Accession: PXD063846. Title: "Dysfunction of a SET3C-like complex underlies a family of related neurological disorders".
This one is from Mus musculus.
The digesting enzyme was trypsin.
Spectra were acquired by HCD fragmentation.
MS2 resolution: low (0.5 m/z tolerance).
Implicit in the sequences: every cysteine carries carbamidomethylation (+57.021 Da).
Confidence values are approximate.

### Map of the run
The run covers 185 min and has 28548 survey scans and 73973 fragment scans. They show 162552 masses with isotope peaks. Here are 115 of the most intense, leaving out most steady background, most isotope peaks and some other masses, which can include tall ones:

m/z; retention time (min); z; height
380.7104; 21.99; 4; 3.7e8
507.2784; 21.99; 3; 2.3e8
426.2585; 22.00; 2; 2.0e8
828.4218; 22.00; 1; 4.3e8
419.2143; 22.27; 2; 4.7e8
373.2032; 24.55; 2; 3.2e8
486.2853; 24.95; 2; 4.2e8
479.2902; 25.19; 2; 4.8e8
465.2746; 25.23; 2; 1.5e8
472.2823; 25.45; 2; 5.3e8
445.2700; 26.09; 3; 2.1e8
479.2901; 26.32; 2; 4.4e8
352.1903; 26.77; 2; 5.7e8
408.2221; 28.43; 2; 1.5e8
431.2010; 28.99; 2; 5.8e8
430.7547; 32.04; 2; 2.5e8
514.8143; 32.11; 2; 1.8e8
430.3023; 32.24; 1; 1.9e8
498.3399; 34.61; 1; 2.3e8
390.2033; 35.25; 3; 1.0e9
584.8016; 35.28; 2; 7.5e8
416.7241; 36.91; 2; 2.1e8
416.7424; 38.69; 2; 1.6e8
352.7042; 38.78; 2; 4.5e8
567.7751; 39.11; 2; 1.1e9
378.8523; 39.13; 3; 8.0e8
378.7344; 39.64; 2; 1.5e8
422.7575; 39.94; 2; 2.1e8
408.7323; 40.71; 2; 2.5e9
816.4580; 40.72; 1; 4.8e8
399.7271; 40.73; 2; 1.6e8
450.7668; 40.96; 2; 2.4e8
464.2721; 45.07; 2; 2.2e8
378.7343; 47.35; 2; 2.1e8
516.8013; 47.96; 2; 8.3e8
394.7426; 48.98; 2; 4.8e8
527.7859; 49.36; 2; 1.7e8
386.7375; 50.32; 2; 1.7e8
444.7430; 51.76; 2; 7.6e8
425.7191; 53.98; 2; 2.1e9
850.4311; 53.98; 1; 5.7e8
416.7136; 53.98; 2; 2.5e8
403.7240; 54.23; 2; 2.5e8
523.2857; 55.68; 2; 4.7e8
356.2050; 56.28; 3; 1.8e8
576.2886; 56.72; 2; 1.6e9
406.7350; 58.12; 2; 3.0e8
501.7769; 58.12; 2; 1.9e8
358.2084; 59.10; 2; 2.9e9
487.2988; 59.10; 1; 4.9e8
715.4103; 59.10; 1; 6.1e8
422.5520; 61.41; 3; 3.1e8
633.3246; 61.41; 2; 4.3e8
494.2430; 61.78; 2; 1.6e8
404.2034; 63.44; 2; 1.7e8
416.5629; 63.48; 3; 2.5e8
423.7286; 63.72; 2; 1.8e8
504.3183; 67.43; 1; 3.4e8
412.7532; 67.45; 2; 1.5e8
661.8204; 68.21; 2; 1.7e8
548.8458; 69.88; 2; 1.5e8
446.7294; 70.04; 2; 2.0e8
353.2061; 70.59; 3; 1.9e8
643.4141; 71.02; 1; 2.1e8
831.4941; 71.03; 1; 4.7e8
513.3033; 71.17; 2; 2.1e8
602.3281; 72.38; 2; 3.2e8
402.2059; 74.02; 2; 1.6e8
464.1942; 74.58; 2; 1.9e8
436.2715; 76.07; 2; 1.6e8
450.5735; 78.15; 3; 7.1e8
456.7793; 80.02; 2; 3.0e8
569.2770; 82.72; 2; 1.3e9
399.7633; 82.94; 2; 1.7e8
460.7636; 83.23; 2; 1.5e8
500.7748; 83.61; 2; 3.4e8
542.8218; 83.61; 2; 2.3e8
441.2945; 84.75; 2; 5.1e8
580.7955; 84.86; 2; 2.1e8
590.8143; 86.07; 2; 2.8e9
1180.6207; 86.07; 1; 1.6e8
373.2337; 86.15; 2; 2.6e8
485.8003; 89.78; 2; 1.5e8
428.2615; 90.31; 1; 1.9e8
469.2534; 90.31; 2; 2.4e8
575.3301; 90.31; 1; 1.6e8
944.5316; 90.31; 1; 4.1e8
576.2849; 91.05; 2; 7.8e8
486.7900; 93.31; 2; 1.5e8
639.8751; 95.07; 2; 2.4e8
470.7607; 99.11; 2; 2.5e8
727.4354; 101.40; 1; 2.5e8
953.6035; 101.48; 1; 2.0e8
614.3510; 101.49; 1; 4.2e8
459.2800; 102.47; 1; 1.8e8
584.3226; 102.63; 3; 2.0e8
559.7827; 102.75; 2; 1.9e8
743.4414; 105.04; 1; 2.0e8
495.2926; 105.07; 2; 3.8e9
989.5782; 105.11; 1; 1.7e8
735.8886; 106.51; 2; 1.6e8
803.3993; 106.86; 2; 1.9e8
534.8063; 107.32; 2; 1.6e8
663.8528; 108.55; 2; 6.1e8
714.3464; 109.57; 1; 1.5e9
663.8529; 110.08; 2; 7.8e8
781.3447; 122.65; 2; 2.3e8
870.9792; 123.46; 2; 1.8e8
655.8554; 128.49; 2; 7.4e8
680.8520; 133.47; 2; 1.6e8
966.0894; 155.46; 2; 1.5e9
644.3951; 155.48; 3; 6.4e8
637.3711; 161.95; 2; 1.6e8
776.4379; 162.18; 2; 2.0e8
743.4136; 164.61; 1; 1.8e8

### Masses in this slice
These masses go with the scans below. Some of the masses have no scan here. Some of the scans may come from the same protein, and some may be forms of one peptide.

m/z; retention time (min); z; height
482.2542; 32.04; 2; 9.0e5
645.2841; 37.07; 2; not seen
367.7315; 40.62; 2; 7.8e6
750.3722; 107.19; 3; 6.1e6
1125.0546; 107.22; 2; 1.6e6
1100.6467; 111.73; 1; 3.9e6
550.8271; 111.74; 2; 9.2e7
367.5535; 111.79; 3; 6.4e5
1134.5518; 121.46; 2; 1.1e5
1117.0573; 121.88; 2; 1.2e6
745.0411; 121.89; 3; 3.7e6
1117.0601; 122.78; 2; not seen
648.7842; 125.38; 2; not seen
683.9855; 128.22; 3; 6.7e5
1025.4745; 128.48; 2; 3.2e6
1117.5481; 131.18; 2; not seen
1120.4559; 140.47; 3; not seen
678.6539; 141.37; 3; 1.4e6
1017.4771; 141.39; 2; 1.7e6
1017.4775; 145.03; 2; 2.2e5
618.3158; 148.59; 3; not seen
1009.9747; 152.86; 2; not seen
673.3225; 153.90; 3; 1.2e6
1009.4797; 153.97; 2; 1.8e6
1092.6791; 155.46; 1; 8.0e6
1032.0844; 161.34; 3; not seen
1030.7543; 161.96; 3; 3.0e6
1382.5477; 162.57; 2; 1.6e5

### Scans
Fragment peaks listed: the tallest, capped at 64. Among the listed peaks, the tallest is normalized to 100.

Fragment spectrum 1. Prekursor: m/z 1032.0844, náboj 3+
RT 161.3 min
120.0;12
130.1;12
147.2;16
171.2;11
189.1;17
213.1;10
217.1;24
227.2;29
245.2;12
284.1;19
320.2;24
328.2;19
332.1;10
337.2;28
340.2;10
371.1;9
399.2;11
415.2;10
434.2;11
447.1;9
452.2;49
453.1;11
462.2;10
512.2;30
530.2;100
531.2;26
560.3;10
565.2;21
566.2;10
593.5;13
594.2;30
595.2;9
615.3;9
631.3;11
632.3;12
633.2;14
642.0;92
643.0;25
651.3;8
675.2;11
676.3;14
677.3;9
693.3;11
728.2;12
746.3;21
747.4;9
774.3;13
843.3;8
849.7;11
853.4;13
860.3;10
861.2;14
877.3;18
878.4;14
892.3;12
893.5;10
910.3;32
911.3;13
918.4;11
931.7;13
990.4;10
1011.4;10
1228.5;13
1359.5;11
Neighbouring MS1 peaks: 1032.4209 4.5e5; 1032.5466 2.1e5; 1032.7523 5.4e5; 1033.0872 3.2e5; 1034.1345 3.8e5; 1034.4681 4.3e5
ID: SEPDDSDPFSFDGPEIMGCTGCQIDW[Trp->Kynurenin]K
Probability: 0.90
Fragment assignments:
147.2 y1
337.2 y2
452.2 y3
565.2 y4
693.3 y5
853.4 y6
910.3 y7
1011.4 y8
1228.5 y10
1359.5 y11
217.1 b2
631.3 b6
746.3 b7
843.3 b8
990.4 b9
130.1 y1-NH3
320.2 y2-NH3
434.2 y3-H2O
676.3 y5-NH3
728.2 b7-H2O
189.1 a2
120.0 immonium F
453.1 y3 isotope
566.2 y4 isotope
911.3 y7 isotope

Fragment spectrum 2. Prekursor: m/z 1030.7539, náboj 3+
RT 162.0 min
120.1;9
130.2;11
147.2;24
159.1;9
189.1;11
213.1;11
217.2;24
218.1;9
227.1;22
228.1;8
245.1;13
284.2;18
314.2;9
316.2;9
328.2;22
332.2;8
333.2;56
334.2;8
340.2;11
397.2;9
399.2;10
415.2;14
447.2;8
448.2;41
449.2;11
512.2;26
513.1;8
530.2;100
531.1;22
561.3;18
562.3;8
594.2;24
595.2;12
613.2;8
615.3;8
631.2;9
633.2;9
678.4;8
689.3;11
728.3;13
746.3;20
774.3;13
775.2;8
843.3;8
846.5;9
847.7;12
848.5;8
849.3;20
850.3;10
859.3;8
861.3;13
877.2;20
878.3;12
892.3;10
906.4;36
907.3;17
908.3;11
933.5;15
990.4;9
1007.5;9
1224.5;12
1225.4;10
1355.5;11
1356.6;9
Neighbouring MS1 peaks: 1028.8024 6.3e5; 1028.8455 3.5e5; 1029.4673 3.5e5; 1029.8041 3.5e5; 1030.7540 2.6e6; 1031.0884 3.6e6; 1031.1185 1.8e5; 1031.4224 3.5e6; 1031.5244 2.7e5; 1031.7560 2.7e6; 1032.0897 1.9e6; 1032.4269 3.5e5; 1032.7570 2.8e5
Against scan 1, the neutral mass is about 3.99 Da lighter. The peaks in common include that scan's b2, b6, b7, b8, b9 and y1. Shifted by that mass: that scan's y2 to 333.2, y3 to 448.2, y4 to 561.3, y5 to 689.3, y6 to 849.3.
ID: SEPDDSDPFSFDGPEIMGCTGCQIDWK
Probability: 0.99
Fragment assignments:
147.2 y1
333.2 y2
448.2 y3
561.3 y4
689.3 y5
849.3 y6
906.4 y7
1355.5 y11
678.4 y11^2
217.2 b2
314.2 b3
631.2 b6
746.3 b7
843.3 b8
990.4 b9
728.3 b7-H2O
859.3 b16-H2O^2
189.1 a2
316.2 y2-NH3 or b6^2
1007.5 y8 or y17^2
1224.5 y10 or b11
120.1 immonium F
159.1 immonium W
449.2 y3 isotope
562.3 y4 isotope
850.3 y6 isotope
907.3 y7 isotope
1356.6 y11 isotope

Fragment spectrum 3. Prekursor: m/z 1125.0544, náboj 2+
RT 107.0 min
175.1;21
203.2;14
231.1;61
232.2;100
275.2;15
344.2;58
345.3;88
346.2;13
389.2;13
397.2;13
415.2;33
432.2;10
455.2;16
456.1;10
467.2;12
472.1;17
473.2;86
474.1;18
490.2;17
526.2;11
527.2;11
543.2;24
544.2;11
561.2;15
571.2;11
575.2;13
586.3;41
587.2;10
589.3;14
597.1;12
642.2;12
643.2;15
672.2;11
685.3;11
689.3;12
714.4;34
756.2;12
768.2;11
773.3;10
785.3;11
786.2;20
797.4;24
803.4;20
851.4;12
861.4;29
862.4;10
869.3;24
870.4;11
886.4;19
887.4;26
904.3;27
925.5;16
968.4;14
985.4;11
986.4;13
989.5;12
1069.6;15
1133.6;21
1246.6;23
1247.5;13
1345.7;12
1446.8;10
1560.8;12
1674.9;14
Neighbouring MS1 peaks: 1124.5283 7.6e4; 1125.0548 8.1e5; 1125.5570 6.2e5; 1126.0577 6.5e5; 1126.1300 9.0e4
ID: TELACNNTVIGSQM[Oxidation]QLQLGR
Probability: 0.99
Fragment assignments:
175.1 y1
232.2 y2
345.3 y3
473.2 y4
586.3 y5
714.4 y6
861.4 y7
989.5 y8
1133.6 y10
1246.6 y11
1345.7 y12
1446.8 y13
1560.8 y14
1674.9 y15
231.1 b2
344.2 b3
415.2 b4
575.2 b5
689.3 b6
803.4 b7
904.3 b8
455.2 y4-H2O
397.2 b4-H2O
672.2 b6-NH3
785.3 b7-H2O
786.2 b7-NH3
886.4 b8-H2O
887.4 b8-NH3
985.4 b9-H2O
986.4 b9-NH3
203.2 a2
474.1 y4 isotope
587.2 y5 isotope
862.4 y7 isotope
1247.5 y11 isotope

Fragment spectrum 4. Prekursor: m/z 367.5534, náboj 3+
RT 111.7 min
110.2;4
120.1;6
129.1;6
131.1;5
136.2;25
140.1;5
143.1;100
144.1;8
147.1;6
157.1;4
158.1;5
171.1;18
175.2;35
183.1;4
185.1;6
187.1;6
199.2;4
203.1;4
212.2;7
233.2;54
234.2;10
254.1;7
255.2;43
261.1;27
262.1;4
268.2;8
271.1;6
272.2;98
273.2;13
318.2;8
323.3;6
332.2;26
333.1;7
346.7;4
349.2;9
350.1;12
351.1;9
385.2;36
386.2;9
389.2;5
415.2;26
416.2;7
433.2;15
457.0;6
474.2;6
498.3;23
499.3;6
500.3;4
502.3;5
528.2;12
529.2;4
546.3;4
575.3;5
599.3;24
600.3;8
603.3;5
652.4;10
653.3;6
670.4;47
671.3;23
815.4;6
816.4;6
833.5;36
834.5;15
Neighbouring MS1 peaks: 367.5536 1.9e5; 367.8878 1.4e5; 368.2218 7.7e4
ID: GLPYATIIPR
Probability: 0.99
Fragment assignments:
175.2 y1
272.2 y2
385.2 y3
498.3 y4
599.3 y5
670.4 y6
833.5 y7
171.1 b2
268.2 b3
502.3 b5
603.3 b6
415.2 b8^2
157.1 y1-H2O
158.1 y1-NH3
254.1 y2-H2O
255.2 y2-NH3
652.4 y6-H2O
815.4 y7-H2O
143.1 a2
350.1 b7-H2O^2 or b7-NH3^2
136.2 immonium Y
386.2 y3 isotope
499.3 y4 isotope
600.3 y5 isotope
671.3 y6 isotope
834.5 y7 isotope

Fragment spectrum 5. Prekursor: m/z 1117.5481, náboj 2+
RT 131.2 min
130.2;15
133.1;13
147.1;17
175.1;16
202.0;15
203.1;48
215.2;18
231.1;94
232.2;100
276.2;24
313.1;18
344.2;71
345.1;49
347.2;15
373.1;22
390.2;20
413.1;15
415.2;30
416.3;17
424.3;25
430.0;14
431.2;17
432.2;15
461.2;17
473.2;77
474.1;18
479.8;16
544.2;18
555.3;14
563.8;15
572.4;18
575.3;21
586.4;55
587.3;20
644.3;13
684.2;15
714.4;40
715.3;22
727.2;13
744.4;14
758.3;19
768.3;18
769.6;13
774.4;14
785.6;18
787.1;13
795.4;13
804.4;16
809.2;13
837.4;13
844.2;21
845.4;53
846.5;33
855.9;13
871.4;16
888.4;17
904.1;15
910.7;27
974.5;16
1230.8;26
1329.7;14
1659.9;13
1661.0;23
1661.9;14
Compared with scan 3, the neutral mass is about 15.01 Da lighter. The peaks in common include scan 3's b3, b4, b5, y1, y2, y4, y5 and y6. Moved by the same mass: scan 3's y15 to 1659.9.
ID: TELACN[Deamidated]NTVIGSQMQLQLGR
Probability: 0.50
Alternative assignments: TELACNN[Deamidated]TVIGSQMQLQLGR (confidence 0.45)
Same sequence; the site is what is uncertain.
Fragment assignments under the best match:
175.1 y1
232.2 y2
473.2 y4
586.4 y5
714.4 y6
845.4 y7
1230.8 y11
1329.7 y12
1659.9 y15
910.7 y16^2
231.1 b2
344.2 b3
415.2 b4
575.3 b5
804.4 b7
888.4 b8-NH3
203.1 a2
474.1 y4 isotope
587.3 y5 isotope
715.3 y6 isotope
846.5 y7 isotope

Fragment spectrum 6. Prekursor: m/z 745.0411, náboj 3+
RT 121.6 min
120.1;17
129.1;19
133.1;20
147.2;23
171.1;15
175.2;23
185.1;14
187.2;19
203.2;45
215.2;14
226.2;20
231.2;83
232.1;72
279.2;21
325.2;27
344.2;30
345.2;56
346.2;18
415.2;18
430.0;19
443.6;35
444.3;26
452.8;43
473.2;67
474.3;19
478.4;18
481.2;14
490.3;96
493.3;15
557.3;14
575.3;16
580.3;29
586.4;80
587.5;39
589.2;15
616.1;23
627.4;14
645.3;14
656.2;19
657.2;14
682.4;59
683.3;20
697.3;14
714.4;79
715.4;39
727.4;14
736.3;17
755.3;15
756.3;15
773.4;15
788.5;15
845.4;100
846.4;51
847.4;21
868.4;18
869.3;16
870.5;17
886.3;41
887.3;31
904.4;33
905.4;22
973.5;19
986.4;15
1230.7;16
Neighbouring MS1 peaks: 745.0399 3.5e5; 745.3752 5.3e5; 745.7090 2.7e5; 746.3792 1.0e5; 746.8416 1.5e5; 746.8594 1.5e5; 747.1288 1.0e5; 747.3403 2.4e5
Against scan 3, this peptide measures about 15.99 Da lighter. The peaks in common include that scan's b5, b8, y1, y2, y3, y4, y5 and y6. Moved by the same mass: scan 3's y7 to 845.4, y8 to 973.5, y11 to 1230.7.
ID: TELACNNTVIGSQMQLQLGR
Probability: 0.99
Fragment assignments:
175.2 y1
232.1 y2
345.2 y3
473.2 y4
586.4 y5
714.4 y6
845.4 y7
973.5 y8
1230.7 y11
616.1 y11^2
773.4 y14^2
231.2 b2
344.2 b3
415.2 b4
575.3 b5
904.4 b8
452.8 b8^2
557.3 b5-H2O
886.3 b8-H2O
986.4 b9-NH3
203.2 a2
474.3 y4 isotope
715.4 y6 isotope
846.4 y7 isotope
905.4 b8 isotope

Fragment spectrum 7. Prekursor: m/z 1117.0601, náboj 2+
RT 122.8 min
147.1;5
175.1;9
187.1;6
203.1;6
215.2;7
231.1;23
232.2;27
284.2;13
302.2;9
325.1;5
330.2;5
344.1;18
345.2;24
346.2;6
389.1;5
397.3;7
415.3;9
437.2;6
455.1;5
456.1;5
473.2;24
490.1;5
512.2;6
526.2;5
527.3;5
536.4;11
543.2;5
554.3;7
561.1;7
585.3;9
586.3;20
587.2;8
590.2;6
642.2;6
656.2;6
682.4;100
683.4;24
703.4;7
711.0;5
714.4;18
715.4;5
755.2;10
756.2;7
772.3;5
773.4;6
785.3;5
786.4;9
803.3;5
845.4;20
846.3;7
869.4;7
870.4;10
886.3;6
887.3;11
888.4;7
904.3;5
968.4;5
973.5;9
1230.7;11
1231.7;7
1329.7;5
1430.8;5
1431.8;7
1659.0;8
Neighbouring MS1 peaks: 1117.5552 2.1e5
The same neutral mass as scan 6, in a different charge state. Recurring here: that scan's y2, y3, y4, y5, y6, y7, y8 and y11.
ID: TELACNNTVIGSQMQLQLGR
Probability: 0.99
Fragment assignments:
175.1 y1
232.2 y2
345.2 y3
473.2 y4
586.3 y5
714.4 y6
845.4 y7
973.5 y8
1230.7 y11
1329.7 y12
1430.8 y13
1659.0 y15
231.1 b2
344.1 b3
415.3 b4
803.3 b7
904.3 b8
215.2 y2-NH3
397.3 b4-H2O
785.3 b7-H2O
786.4 b7-NH3
886.3 b8-H2O
887.3 b8-NH3
203.1 a2
587.2 y5 isotope
715.4 y6 isotope
846.3 y7 isotope
888.4 b8-NH3 isotope
1231.7 y11 isotope

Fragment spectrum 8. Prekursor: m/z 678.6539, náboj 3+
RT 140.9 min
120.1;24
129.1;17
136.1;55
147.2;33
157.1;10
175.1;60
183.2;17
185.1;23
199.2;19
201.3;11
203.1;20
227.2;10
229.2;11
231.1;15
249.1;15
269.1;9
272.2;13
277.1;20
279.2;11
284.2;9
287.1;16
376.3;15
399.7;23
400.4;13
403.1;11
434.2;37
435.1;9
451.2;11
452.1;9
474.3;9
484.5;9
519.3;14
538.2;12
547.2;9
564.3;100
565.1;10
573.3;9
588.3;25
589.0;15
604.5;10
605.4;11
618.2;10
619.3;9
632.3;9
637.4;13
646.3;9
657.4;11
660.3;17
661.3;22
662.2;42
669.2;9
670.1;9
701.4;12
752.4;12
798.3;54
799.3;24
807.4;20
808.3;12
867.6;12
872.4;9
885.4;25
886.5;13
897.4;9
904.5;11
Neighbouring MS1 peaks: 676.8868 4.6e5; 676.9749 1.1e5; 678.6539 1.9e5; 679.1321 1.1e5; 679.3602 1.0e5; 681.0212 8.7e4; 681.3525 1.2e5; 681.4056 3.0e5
ID: TEFNLM[Oxidation]YAYSPLNAMPR
Probability: 0.99
Fragment assignments:
175.1 y1
272.2 y2
403.1 y3
474.3 y4
588.3 y5
701.4 y6
798.3 y7
885.4 y8
231.1 b2
605.4 b5
752.4 b6
434.2 y8-H2O^2
897.4 b7-H2O
203.1 a2
120.1 immonium F
136.1 immonium Y
799.3 y7 isotope
886.5 y8 isotope

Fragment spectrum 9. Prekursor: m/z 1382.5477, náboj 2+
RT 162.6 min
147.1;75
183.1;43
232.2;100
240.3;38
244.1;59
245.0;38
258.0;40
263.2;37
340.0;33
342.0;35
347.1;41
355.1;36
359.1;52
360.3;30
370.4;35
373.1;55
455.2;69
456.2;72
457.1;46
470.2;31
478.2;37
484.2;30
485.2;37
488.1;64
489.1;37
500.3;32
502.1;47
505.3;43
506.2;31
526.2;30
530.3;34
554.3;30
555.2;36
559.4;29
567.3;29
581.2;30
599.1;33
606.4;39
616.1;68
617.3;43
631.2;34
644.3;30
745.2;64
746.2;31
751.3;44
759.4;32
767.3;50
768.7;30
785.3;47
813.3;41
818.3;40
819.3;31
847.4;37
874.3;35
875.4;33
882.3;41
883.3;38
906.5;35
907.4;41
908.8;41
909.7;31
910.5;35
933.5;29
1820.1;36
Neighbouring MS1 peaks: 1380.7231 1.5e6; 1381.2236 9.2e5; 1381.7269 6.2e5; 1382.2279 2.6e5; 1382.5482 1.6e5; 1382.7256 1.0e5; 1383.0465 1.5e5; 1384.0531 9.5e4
ID: DQDEQEELDFLFDEEM[Oxidation]EQMDGR
Probability: 0.90
Alternative assignments: DQDEQEELDFLFDEEMEQM[Oxidation]DGR (confidence 0.05)
Same sequence; the site is what is uncertain.
Fragment assignments under the best match:
232.2 y2
347.1 y3
478.2 y4
606.4 y5
882.3 y7
244.1 b2
359.1 b3
488.1 b4
616.1 b5
745.2 b6
874.3 b7
342.0 b3-NH3
470.2 b4-H2O
599.1 b5-NH3
746.2 b6 isotope

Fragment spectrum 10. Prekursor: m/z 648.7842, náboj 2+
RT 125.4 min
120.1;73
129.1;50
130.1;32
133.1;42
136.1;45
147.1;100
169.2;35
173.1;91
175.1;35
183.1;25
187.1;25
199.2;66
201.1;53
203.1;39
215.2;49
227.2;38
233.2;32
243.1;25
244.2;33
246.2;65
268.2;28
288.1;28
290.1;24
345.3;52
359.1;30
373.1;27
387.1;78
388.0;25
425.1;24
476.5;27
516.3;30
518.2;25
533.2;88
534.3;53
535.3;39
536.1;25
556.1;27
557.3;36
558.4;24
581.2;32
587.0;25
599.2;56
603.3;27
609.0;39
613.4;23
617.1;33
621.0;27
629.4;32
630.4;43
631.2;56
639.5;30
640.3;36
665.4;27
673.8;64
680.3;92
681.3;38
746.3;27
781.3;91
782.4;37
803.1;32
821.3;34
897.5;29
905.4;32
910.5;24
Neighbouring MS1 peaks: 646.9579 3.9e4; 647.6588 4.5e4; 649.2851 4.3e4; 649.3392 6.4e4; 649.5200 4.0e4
ID: [Gln->pyro-Glu]-QDCETFGMVVK
Probability: 0.99
Fragment assignments:
147.1 y1
246.2 y2
345.3 y3
533.2 y5
680.3 y6
781.3 y7
910.5 y8
227.2 b2
387.1 b3
617.1 b5
821.3 b7
129.1 y1-H2O
599.2 b5-H2O
746.3 b6-H2O
359.1 a3
516.3 b4 or y5-NH3
639.5 precursor-H2O^2
120.1 immonium F
388.0 b3 isotope
681.3 y6 isotope
782.4 y7 isotope

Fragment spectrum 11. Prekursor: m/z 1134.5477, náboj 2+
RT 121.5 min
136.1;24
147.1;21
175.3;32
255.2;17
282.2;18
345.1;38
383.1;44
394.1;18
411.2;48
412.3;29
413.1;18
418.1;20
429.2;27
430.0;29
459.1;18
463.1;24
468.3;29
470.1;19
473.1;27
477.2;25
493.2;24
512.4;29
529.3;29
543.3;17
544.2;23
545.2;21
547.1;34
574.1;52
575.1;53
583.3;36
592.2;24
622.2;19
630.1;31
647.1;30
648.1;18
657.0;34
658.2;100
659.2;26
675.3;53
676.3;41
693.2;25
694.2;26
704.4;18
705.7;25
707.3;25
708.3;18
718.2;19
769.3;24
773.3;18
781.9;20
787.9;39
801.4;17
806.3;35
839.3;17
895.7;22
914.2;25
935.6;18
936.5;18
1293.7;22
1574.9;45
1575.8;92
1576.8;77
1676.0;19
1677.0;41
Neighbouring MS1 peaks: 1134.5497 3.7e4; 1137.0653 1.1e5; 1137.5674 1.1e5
ID: EAGGNYTPALTEQEVYAQVAR with an M+1 precursor
Probability: 0.85
From: Paired amphipathic helix protein Sin3a (Sin3a, Q60520)
Fragment assignments:
175.3 y1
345.1 y3
473.1 y4
544.2 y5
707.3 y6
806.3 y7
935.6 y8
1293.7 y11
1574.9 y14
787.9 y14^2
1676.0 y15
429.2 b5
592.2 b6
693.2 b7
411.2 b5-H2O
574.1 b6-H2O
575.1 b6-NH3
675.3 b7-H2O
773.3 b8-NH3
136.1 immonium Y

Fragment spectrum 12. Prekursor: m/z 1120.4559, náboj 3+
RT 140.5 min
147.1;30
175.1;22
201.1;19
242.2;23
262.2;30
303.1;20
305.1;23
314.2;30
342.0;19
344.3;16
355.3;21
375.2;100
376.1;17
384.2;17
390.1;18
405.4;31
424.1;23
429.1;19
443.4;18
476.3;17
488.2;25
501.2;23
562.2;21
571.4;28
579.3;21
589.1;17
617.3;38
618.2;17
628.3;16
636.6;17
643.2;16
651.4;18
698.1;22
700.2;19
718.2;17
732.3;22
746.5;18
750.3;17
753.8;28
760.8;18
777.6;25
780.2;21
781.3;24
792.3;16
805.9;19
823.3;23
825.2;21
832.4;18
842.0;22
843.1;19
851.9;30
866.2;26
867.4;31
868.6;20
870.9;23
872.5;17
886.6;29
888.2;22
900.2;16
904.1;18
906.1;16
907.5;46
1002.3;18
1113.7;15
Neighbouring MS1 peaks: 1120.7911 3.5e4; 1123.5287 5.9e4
ID: EALQFEIDDSSPSM[Oxidation]SGCCGEDCSYEILSR with an M+1 precursor
Probability: 0.99
From: N-alpha-acetyltransferase 40 (Naa40, Q8VE10)
Fragment assignments:
175.1 y1
262.2 y2
375.2 y3
488.2 y4
617.3 y5
867.4 y7
201.1 b2
314.2 b3
718.2 b6
376.1 y3 isotope
618.2 y5 isotope
868.6 y7 isotope

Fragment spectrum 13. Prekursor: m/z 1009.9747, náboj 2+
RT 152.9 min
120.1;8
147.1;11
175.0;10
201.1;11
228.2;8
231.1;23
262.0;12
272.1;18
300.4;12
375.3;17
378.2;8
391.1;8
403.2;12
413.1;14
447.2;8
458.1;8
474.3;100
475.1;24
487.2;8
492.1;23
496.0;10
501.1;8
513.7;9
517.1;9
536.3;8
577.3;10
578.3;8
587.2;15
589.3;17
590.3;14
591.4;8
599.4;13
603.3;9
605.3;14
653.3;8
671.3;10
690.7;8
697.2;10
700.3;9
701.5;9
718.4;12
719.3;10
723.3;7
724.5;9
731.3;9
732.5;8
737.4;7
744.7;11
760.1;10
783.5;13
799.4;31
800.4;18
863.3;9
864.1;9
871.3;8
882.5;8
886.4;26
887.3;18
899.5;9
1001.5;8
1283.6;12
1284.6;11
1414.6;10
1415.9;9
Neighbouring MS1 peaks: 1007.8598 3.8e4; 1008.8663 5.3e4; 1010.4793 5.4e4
Compared with scan 8, this peptide measures about 15.01 Da lighter. Recurring here: scan 8's b2, b5, y1, y2, y3 and y4.
ID: TEFNLMYAYSPLN[Deamidated]AMPR
Probability: 0.98
Fragment assignments:
175.0 y1
272.1 y2
403.2 y3
474.3 y4
589.3 y5
799.4 y7
886.4 y8
1283.6 y11
1414.6 y12
231.1 b2
378.2 b3
492.1 b4
605.3 b5
587.2 b5-H2O
718.4 b6-H2O
577.3 a5
871.3 a7
120.1 immonium F
800.4 y7 isotope
887.3 y8 isotope
1284.6 y11 isotope

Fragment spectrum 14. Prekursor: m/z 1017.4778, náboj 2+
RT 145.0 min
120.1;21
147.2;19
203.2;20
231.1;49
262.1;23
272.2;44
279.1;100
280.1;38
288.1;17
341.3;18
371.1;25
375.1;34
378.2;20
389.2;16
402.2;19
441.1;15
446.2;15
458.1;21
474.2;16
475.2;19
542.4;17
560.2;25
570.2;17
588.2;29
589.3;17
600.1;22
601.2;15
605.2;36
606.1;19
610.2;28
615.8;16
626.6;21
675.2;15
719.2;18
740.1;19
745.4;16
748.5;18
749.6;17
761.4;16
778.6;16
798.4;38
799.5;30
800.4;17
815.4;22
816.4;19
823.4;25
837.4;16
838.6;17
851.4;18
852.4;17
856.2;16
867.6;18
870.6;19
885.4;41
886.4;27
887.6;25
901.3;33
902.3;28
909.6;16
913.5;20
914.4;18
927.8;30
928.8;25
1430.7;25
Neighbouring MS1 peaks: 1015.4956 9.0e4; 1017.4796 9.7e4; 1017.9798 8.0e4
The same neutral mass as scan 8, in a different charge state, but 4 min later. Recurring here: scan 8's b2, b5, y2, y4, y7 and y8.
ID: TEFNLM[Oxidation]YAYSPLNAMPR
Probability: 0.99
Fragment assignments:
272.2 y2
474.2 y4
798.4 y7
885.4 y8
560.2 y10^2
231.1 b2
378.2 b3
605.2 b5
570.2 y5-H2O
475.2 b4-NH3
203.2 a2
588.2 y5 or b5-NH3
120.1 immonium F
606.1 b5 isotope
886.4 y8 isotope

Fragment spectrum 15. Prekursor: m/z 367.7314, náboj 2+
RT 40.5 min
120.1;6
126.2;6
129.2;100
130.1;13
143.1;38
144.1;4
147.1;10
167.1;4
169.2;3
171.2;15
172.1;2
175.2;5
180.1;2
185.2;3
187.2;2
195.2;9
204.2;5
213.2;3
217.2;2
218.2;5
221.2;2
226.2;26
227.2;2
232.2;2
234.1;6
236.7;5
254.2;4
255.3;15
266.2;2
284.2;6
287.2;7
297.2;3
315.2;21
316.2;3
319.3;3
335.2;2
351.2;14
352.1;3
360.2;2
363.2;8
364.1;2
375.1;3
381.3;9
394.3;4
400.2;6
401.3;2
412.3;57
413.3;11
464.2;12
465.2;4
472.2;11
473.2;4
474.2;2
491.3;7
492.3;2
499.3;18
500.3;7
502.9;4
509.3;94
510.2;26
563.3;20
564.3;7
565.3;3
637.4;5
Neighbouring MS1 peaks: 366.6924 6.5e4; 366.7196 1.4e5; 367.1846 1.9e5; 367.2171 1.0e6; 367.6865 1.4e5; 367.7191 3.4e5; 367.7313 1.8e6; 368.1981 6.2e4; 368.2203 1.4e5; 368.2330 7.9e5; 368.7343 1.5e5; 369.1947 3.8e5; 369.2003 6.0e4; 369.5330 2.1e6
ID: KPPPPAK
Probability: 0.85
Alternative assignments: PKPPPAK (confidence 0.05)
These differ by one swap of neighbours.
From: Kinesin-like protein KIF20A (Kif20a, P97329) (or a close relative)
Fragment assignments under the best match:
147.1 y1
218.2 y2
315.2 y3
412.3 y4
509.3 y5
255.3 y5^2
226.2 b2
129.2 y1-H2O
297.2 y3-H2O
499.3 b5-H2O
413.3 y4 isotope
510.2 y5 isotope

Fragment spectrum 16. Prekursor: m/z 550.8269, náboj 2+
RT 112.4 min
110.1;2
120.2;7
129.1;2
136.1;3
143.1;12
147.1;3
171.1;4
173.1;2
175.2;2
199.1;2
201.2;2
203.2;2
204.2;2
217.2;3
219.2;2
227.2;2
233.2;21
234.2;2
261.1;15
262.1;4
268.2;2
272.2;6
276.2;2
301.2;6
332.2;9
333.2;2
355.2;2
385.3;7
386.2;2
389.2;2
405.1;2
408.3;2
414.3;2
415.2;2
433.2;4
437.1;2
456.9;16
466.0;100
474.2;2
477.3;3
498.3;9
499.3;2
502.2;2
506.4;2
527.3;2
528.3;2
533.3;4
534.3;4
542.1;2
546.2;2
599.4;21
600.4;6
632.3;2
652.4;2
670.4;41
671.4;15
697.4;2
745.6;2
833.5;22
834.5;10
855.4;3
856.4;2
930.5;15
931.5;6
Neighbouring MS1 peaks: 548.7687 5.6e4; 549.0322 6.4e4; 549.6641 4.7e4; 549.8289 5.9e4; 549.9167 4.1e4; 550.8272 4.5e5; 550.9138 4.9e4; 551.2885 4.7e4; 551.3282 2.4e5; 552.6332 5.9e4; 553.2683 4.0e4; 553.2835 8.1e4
The same neutral mass as scan 4, at another charge. Shared peaks include scan 4's b5, y1, y2, y3, y4, y5, y6 and y7.
ID: GLPYATIIPR
Probability: 0.99
Fragment assignments:
175.2 y1
272.2 y2
385.3 y3
498.3 y4
599.4 y5
670.4 y6
833.5 y7
930.5 y8
466.0 y8^2
171.1 b2
268.2 b3
502.2 b5
652.4 y6-H2O
456.9 y8-H2O^2
143.1 a2
136.1 immonium Y
386.2 y3 isotope
499.3 y4 isotope
600.4 y5 isotope
671.4 y6 isotope
834.5 y7 isotope
931.5 y8 isotope

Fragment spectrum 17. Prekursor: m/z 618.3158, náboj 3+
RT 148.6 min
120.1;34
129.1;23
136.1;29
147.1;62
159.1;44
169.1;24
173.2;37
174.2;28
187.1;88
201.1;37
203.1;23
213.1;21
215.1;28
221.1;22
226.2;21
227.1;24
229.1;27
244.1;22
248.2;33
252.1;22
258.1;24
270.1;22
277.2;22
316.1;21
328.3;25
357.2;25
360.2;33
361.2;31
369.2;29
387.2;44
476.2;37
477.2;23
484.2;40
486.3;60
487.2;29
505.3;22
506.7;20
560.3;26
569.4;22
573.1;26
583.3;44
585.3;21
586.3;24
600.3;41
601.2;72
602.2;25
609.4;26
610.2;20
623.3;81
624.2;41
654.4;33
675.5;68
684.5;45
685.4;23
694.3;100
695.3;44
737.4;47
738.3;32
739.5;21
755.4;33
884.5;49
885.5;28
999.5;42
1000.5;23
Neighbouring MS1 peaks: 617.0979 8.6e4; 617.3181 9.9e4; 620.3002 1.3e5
ID: VSGLEPATVDW[Trp->Kynurenin]AFDLTK
Probability: 0.90
From: N-alpha-acetyltransferase 40 (Naa40, Q8VE10)
Fragment assignments:
147.1 y1
248.2 y2
361.2 y3
476.2 y4
623.3 y5
694.3 y6
884.5 y7
999.5 y8
600.3 y10^2
684.5 y12^2
187.1 b2
244.1 b3
357.2 b4
486.3 b5
583.3 b6
654.4 b7
755.4 b8
129.1 y1-H2O
169.1 b2-H2O
226.2 b3-H2O
369.2 b8-H2O^2
159.1 a2
120.1 immonium F
624.2 y5 isotope
695.3 y6 isotope
885.5 y7 isotope
1000.5 y8 isotope

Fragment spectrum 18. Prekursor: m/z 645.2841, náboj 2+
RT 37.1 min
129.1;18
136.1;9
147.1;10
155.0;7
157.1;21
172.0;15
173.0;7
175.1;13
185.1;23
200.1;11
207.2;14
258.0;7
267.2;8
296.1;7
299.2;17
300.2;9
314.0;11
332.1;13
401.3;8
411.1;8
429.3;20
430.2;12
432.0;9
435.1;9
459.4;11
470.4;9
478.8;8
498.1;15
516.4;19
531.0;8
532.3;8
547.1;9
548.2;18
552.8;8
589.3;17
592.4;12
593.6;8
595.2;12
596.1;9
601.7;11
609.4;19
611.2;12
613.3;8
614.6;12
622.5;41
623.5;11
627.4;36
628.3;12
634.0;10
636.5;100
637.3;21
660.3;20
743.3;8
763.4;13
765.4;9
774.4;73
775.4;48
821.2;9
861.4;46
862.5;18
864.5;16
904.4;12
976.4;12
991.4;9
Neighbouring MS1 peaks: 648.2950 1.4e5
ID: PSEDSPENATSR
Probability: 0.90
Fragment assignments:
175.1 y1
548.2 y5
774.4 y7
861.4 y8
976.4 y9
185.1 b2
314.0 b3
429.3 b4
613.3 b6
660.3 y6-NH3
296.1 b3-H2O
411.1 b4-H2O
595.2 b6-H2O
401.3 a4
157.1 a2 or y1-H2O
636.5 precursor-H2O^2
862.5 y8 isotope

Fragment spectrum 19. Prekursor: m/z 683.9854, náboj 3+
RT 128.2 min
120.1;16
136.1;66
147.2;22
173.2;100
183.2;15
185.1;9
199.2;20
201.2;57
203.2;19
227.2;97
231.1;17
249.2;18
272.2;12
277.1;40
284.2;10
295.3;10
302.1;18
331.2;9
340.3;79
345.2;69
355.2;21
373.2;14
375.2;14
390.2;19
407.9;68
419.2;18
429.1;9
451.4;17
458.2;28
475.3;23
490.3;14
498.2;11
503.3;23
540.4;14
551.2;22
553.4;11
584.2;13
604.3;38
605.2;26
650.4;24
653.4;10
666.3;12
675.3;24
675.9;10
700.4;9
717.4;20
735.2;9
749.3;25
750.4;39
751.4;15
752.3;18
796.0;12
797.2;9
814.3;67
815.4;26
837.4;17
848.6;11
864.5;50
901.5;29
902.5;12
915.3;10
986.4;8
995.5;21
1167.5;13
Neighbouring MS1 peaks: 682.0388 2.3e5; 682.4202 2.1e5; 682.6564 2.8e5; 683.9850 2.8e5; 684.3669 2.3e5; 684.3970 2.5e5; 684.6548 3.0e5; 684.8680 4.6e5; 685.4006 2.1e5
Relative to scan 14, the neutral mass is about 15.99 Da heavier. Shared peaks include that scan's b2 and y2. Shifted by that mass: scan 14's y4 to 490.3, y7 to 814.3, y8 to 901.5.
ID: TEFNLM[Oxidation]YAYSPLNAM[Oxidation]PR
Probability: 0.99
Fragment assignments:
272.2 y2
419.2 y3
490.3 y4
604.3 y5
717.4 y6
814.3 y7
407.9 y7^2
901.5 y8
451.4 y8^2
231.1 b2
752.3 b6
915.3 b7
986.4 b8
700.4 y6-NH3
735.2 b6-NH3
203.2 a2
120.1 immonium F
136.1 immonium Y
815.4 y7 isotope
902.5 y8 isotope

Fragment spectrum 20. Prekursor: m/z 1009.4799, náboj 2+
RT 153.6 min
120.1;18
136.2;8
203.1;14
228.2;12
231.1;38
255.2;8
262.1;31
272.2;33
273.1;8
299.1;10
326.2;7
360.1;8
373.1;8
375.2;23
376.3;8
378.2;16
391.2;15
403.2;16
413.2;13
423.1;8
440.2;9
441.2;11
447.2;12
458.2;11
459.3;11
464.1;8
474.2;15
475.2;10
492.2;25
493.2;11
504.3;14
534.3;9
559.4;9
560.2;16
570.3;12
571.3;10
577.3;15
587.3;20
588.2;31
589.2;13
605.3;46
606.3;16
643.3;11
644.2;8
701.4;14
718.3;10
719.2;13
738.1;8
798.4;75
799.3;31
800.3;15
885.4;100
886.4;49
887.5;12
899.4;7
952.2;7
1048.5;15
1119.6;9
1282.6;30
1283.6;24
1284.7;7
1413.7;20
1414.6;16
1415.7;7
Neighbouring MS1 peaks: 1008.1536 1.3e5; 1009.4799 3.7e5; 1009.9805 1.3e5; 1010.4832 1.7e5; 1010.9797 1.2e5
Compared with scan 13, this peptide measures about 0.99 Da lighter. The peaks in common include that scan's b2, b3, b4, b5, y2 and y3.
ID: TEFNLMYAYSPLNAMPR
Probability: 0.99
Fragment assignments:
272.2 y2
403.2 y3
588.2 y5
701.4 y6
798.4 y7
885.4 y8
1048.5 y9
1119.6 y10
560.2 y10^2
1282.6 y11
1413.7 y12
231.1 b2
378.2 b3
492.2 b4
605.3 b5
899.4 b7
255.2 y2-NH3
570.3 y5-H2O
360.1 b3-H2O
587.3 b5-H2O
718.3 b6-H2O
719.2 b6-NH3
203.1 a2
464.1 a4
577.3 a5
474.2 y4 or b4-H2O
120.1 immonium F
136.2 immonium Y
493.2 b4 isotope
589.2 y5 isotope
606.3 b5 isotope
799.3 y7 isotope
886.4 y8 isotope
1283.6 y11 isotope
1414.6 y12 isotope

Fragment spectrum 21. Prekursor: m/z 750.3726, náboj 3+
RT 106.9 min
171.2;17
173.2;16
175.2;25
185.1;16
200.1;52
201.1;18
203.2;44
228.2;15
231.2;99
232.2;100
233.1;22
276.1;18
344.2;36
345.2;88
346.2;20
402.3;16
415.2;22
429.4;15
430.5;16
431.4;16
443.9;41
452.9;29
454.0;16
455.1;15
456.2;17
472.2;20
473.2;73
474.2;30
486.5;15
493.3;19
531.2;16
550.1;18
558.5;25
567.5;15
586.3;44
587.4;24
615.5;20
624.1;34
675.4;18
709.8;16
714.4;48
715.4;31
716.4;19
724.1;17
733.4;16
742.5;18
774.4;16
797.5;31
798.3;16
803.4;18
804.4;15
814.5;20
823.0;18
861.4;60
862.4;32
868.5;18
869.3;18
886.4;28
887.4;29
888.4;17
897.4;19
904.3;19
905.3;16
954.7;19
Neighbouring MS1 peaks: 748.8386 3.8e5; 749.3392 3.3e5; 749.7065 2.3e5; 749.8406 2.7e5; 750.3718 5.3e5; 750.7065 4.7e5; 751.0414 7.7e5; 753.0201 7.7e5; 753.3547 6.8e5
Same neutral mass as scan 3, in a different charge state and at about the same time. Shared peaks include that scan's b8, y1, y2, y3, y4, y5, y6 and y7.
ID: TELACNNTVIGSQM[Oxidation]QLQLGR
Probability: 0.99
Fragment assignments:
175.2 y1
232.2 y2
345.2 y3
473.2 y4
586.3 y5
714.4 y6
861.4 y7
431.4 y7^2
567.5 y10^2
624.1 y11^2
724.1 y13^2
231.2 b2
344.2 b3
415.2 b4
803.4 b7
904.3 b8
456.2 y4-NH3
886.4 b8-H2O
203.2 a2
474.2 y4 isotope
862.4 y7 isotope

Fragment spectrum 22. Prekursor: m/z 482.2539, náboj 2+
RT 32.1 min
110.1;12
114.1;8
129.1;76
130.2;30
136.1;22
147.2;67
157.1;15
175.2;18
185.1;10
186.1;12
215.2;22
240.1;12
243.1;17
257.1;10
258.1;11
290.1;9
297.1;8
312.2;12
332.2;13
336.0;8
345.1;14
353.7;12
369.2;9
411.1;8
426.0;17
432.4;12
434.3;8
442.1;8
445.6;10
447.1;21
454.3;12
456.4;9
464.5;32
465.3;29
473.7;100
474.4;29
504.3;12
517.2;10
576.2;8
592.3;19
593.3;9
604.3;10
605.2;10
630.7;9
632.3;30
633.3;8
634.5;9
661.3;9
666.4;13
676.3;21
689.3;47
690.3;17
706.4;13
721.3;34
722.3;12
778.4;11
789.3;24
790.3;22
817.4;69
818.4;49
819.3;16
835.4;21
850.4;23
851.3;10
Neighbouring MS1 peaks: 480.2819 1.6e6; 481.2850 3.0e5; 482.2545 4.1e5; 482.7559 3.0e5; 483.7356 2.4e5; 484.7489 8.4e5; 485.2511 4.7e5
ID: not identified

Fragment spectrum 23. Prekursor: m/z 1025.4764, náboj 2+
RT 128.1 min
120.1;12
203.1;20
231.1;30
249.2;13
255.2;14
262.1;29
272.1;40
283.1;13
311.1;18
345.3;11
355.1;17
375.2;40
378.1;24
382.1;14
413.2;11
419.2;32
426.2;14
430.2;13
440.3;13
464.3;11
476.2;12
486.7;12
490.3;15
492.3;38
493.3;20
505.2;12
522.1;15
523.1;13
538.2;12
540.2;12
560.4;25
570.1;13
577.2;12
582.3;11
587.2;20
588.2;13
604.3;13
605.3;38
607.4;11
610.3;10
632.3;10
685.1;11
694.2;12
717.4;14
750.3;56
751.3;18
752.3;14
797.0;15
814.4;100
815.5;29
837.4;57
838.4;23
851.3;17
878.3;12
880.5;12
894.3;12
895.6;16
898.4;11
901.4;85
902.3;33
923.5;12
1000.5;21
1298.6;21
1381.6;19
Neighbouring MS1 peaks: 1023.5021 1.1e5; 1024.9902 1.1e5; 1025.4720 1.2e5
The same neutral mass as scan 19, at another charge and at about the same time. Recurring here: scan 19's b6, y2, y3, y4, y5, y6, y7 and y8.
ID: TEFNLM[Oxidation]YAYSPLNAM[Oxidation]PR
Probability: 0.99
Fragment assignments:
272.1 y2
419.2 y3
490.3 y4
604.3 y5
717.4 y6
814.4 y7
901.4 y8
1298.6 y11
231.1 b2
378.1 b3
492.3 b4
605.3 b5
752.3 b6
255.2 y2-NH3
898.4 b7-NH3
203.1 a2
464.3 a4
577.2 a5
587.2 b5-H2O or y5-NH3
120.1 immonium F
815.5 y7 isotope
902.3 y8 isotope

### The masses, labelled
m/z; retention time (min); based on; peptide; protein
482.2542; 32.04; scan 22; not assigned; -
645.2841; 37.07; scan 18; PSEDSPENATSR; -
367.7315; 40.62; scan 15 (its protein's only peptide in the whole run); KPPPPAK; Kif20a (or a close relative) (rests on one peptide)
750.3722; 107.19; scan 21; TELACNNTVIGSQM[Oxidation]QLQLGR; -
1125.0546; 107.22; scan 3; TELACNNTVIGSQM[Oxidation]QLQLGR; -
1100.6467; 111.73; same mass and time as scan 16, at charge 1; GLPYATIIPR; -
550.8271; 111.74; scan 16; GLPYATIIPR; -
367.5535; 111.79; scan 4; GLPYATIIPR; -
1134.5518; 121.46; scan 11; EAGGNYTPALTEQEVYAQVAR with an M+1 precursor; Sin3a
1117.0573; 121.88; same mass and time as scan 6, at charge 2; TELACNNTVIGSQMQLQLGR; -
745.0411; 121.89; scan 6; TELACNNTVIGSQMQLQLGR; -
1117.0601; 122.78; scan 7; TELACNNTVIGSQMQLQLGR; -
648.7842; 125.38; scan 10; [Gln->pyro-Glu]-QDCETFGMVVK; -
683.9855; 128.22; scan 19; TEFNLM[Oxidation]YAYSPLNAM[Oxidation]PR; -
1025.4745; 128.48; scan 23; TEFNLM[Oxidation]YAYSPLNAM[Oxidation]PR; -
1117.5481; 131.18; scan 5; TELACN[Deamidated]NTVIGSQMQLQLGR (site uncertain); -
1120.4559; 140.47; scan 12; EALQFEIDDSSPSM[Oxidation]SGCCGEDCSYEILSR with an M+1 precursor; Naa40
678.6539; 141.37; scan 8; TEFNLM[Oxidation]YAYSPLNAMPR; -
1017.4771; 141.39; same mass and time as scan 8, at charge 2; TEFNLM[Oxidation]YAYSPLNAMPR; -
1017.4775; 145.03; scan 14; TEFNLM[Oxidation]YAYSPLNAMPR; -
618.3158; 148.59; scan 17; VSGLEPATVDW[Trp->Kynurenin]AFDLTK; Naa40
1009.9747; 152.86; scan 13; TEFNLMYAYSPLN[Deamidated]AMPR; -
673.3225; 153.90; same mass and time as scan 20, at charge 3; TEFNLMYAYSPLNAMPR; -
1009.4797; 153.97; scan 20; TEFNLMYAYSPLNAMPR; -
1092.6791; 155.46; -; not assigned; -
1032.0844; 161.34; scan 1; SEPDDSDPFSFDGPEIMGCTGCQIDW[Trp->Kynurenin]K; -
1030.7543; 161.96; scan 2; SEPDDSDPFSFDGPEIMGCTGCQIDWK; -
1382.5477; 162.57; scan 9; DQDEQEELDFLFDEEM[Oxidation]EQMDGR (site uncertain); -

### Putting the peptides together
- Scans 12 and 17: 2 peptides of N-alpha-acetyltransferase 40 (Naa40, Q8VE10). These scans cover residues 62-78 and 188-216 of its 237 residues.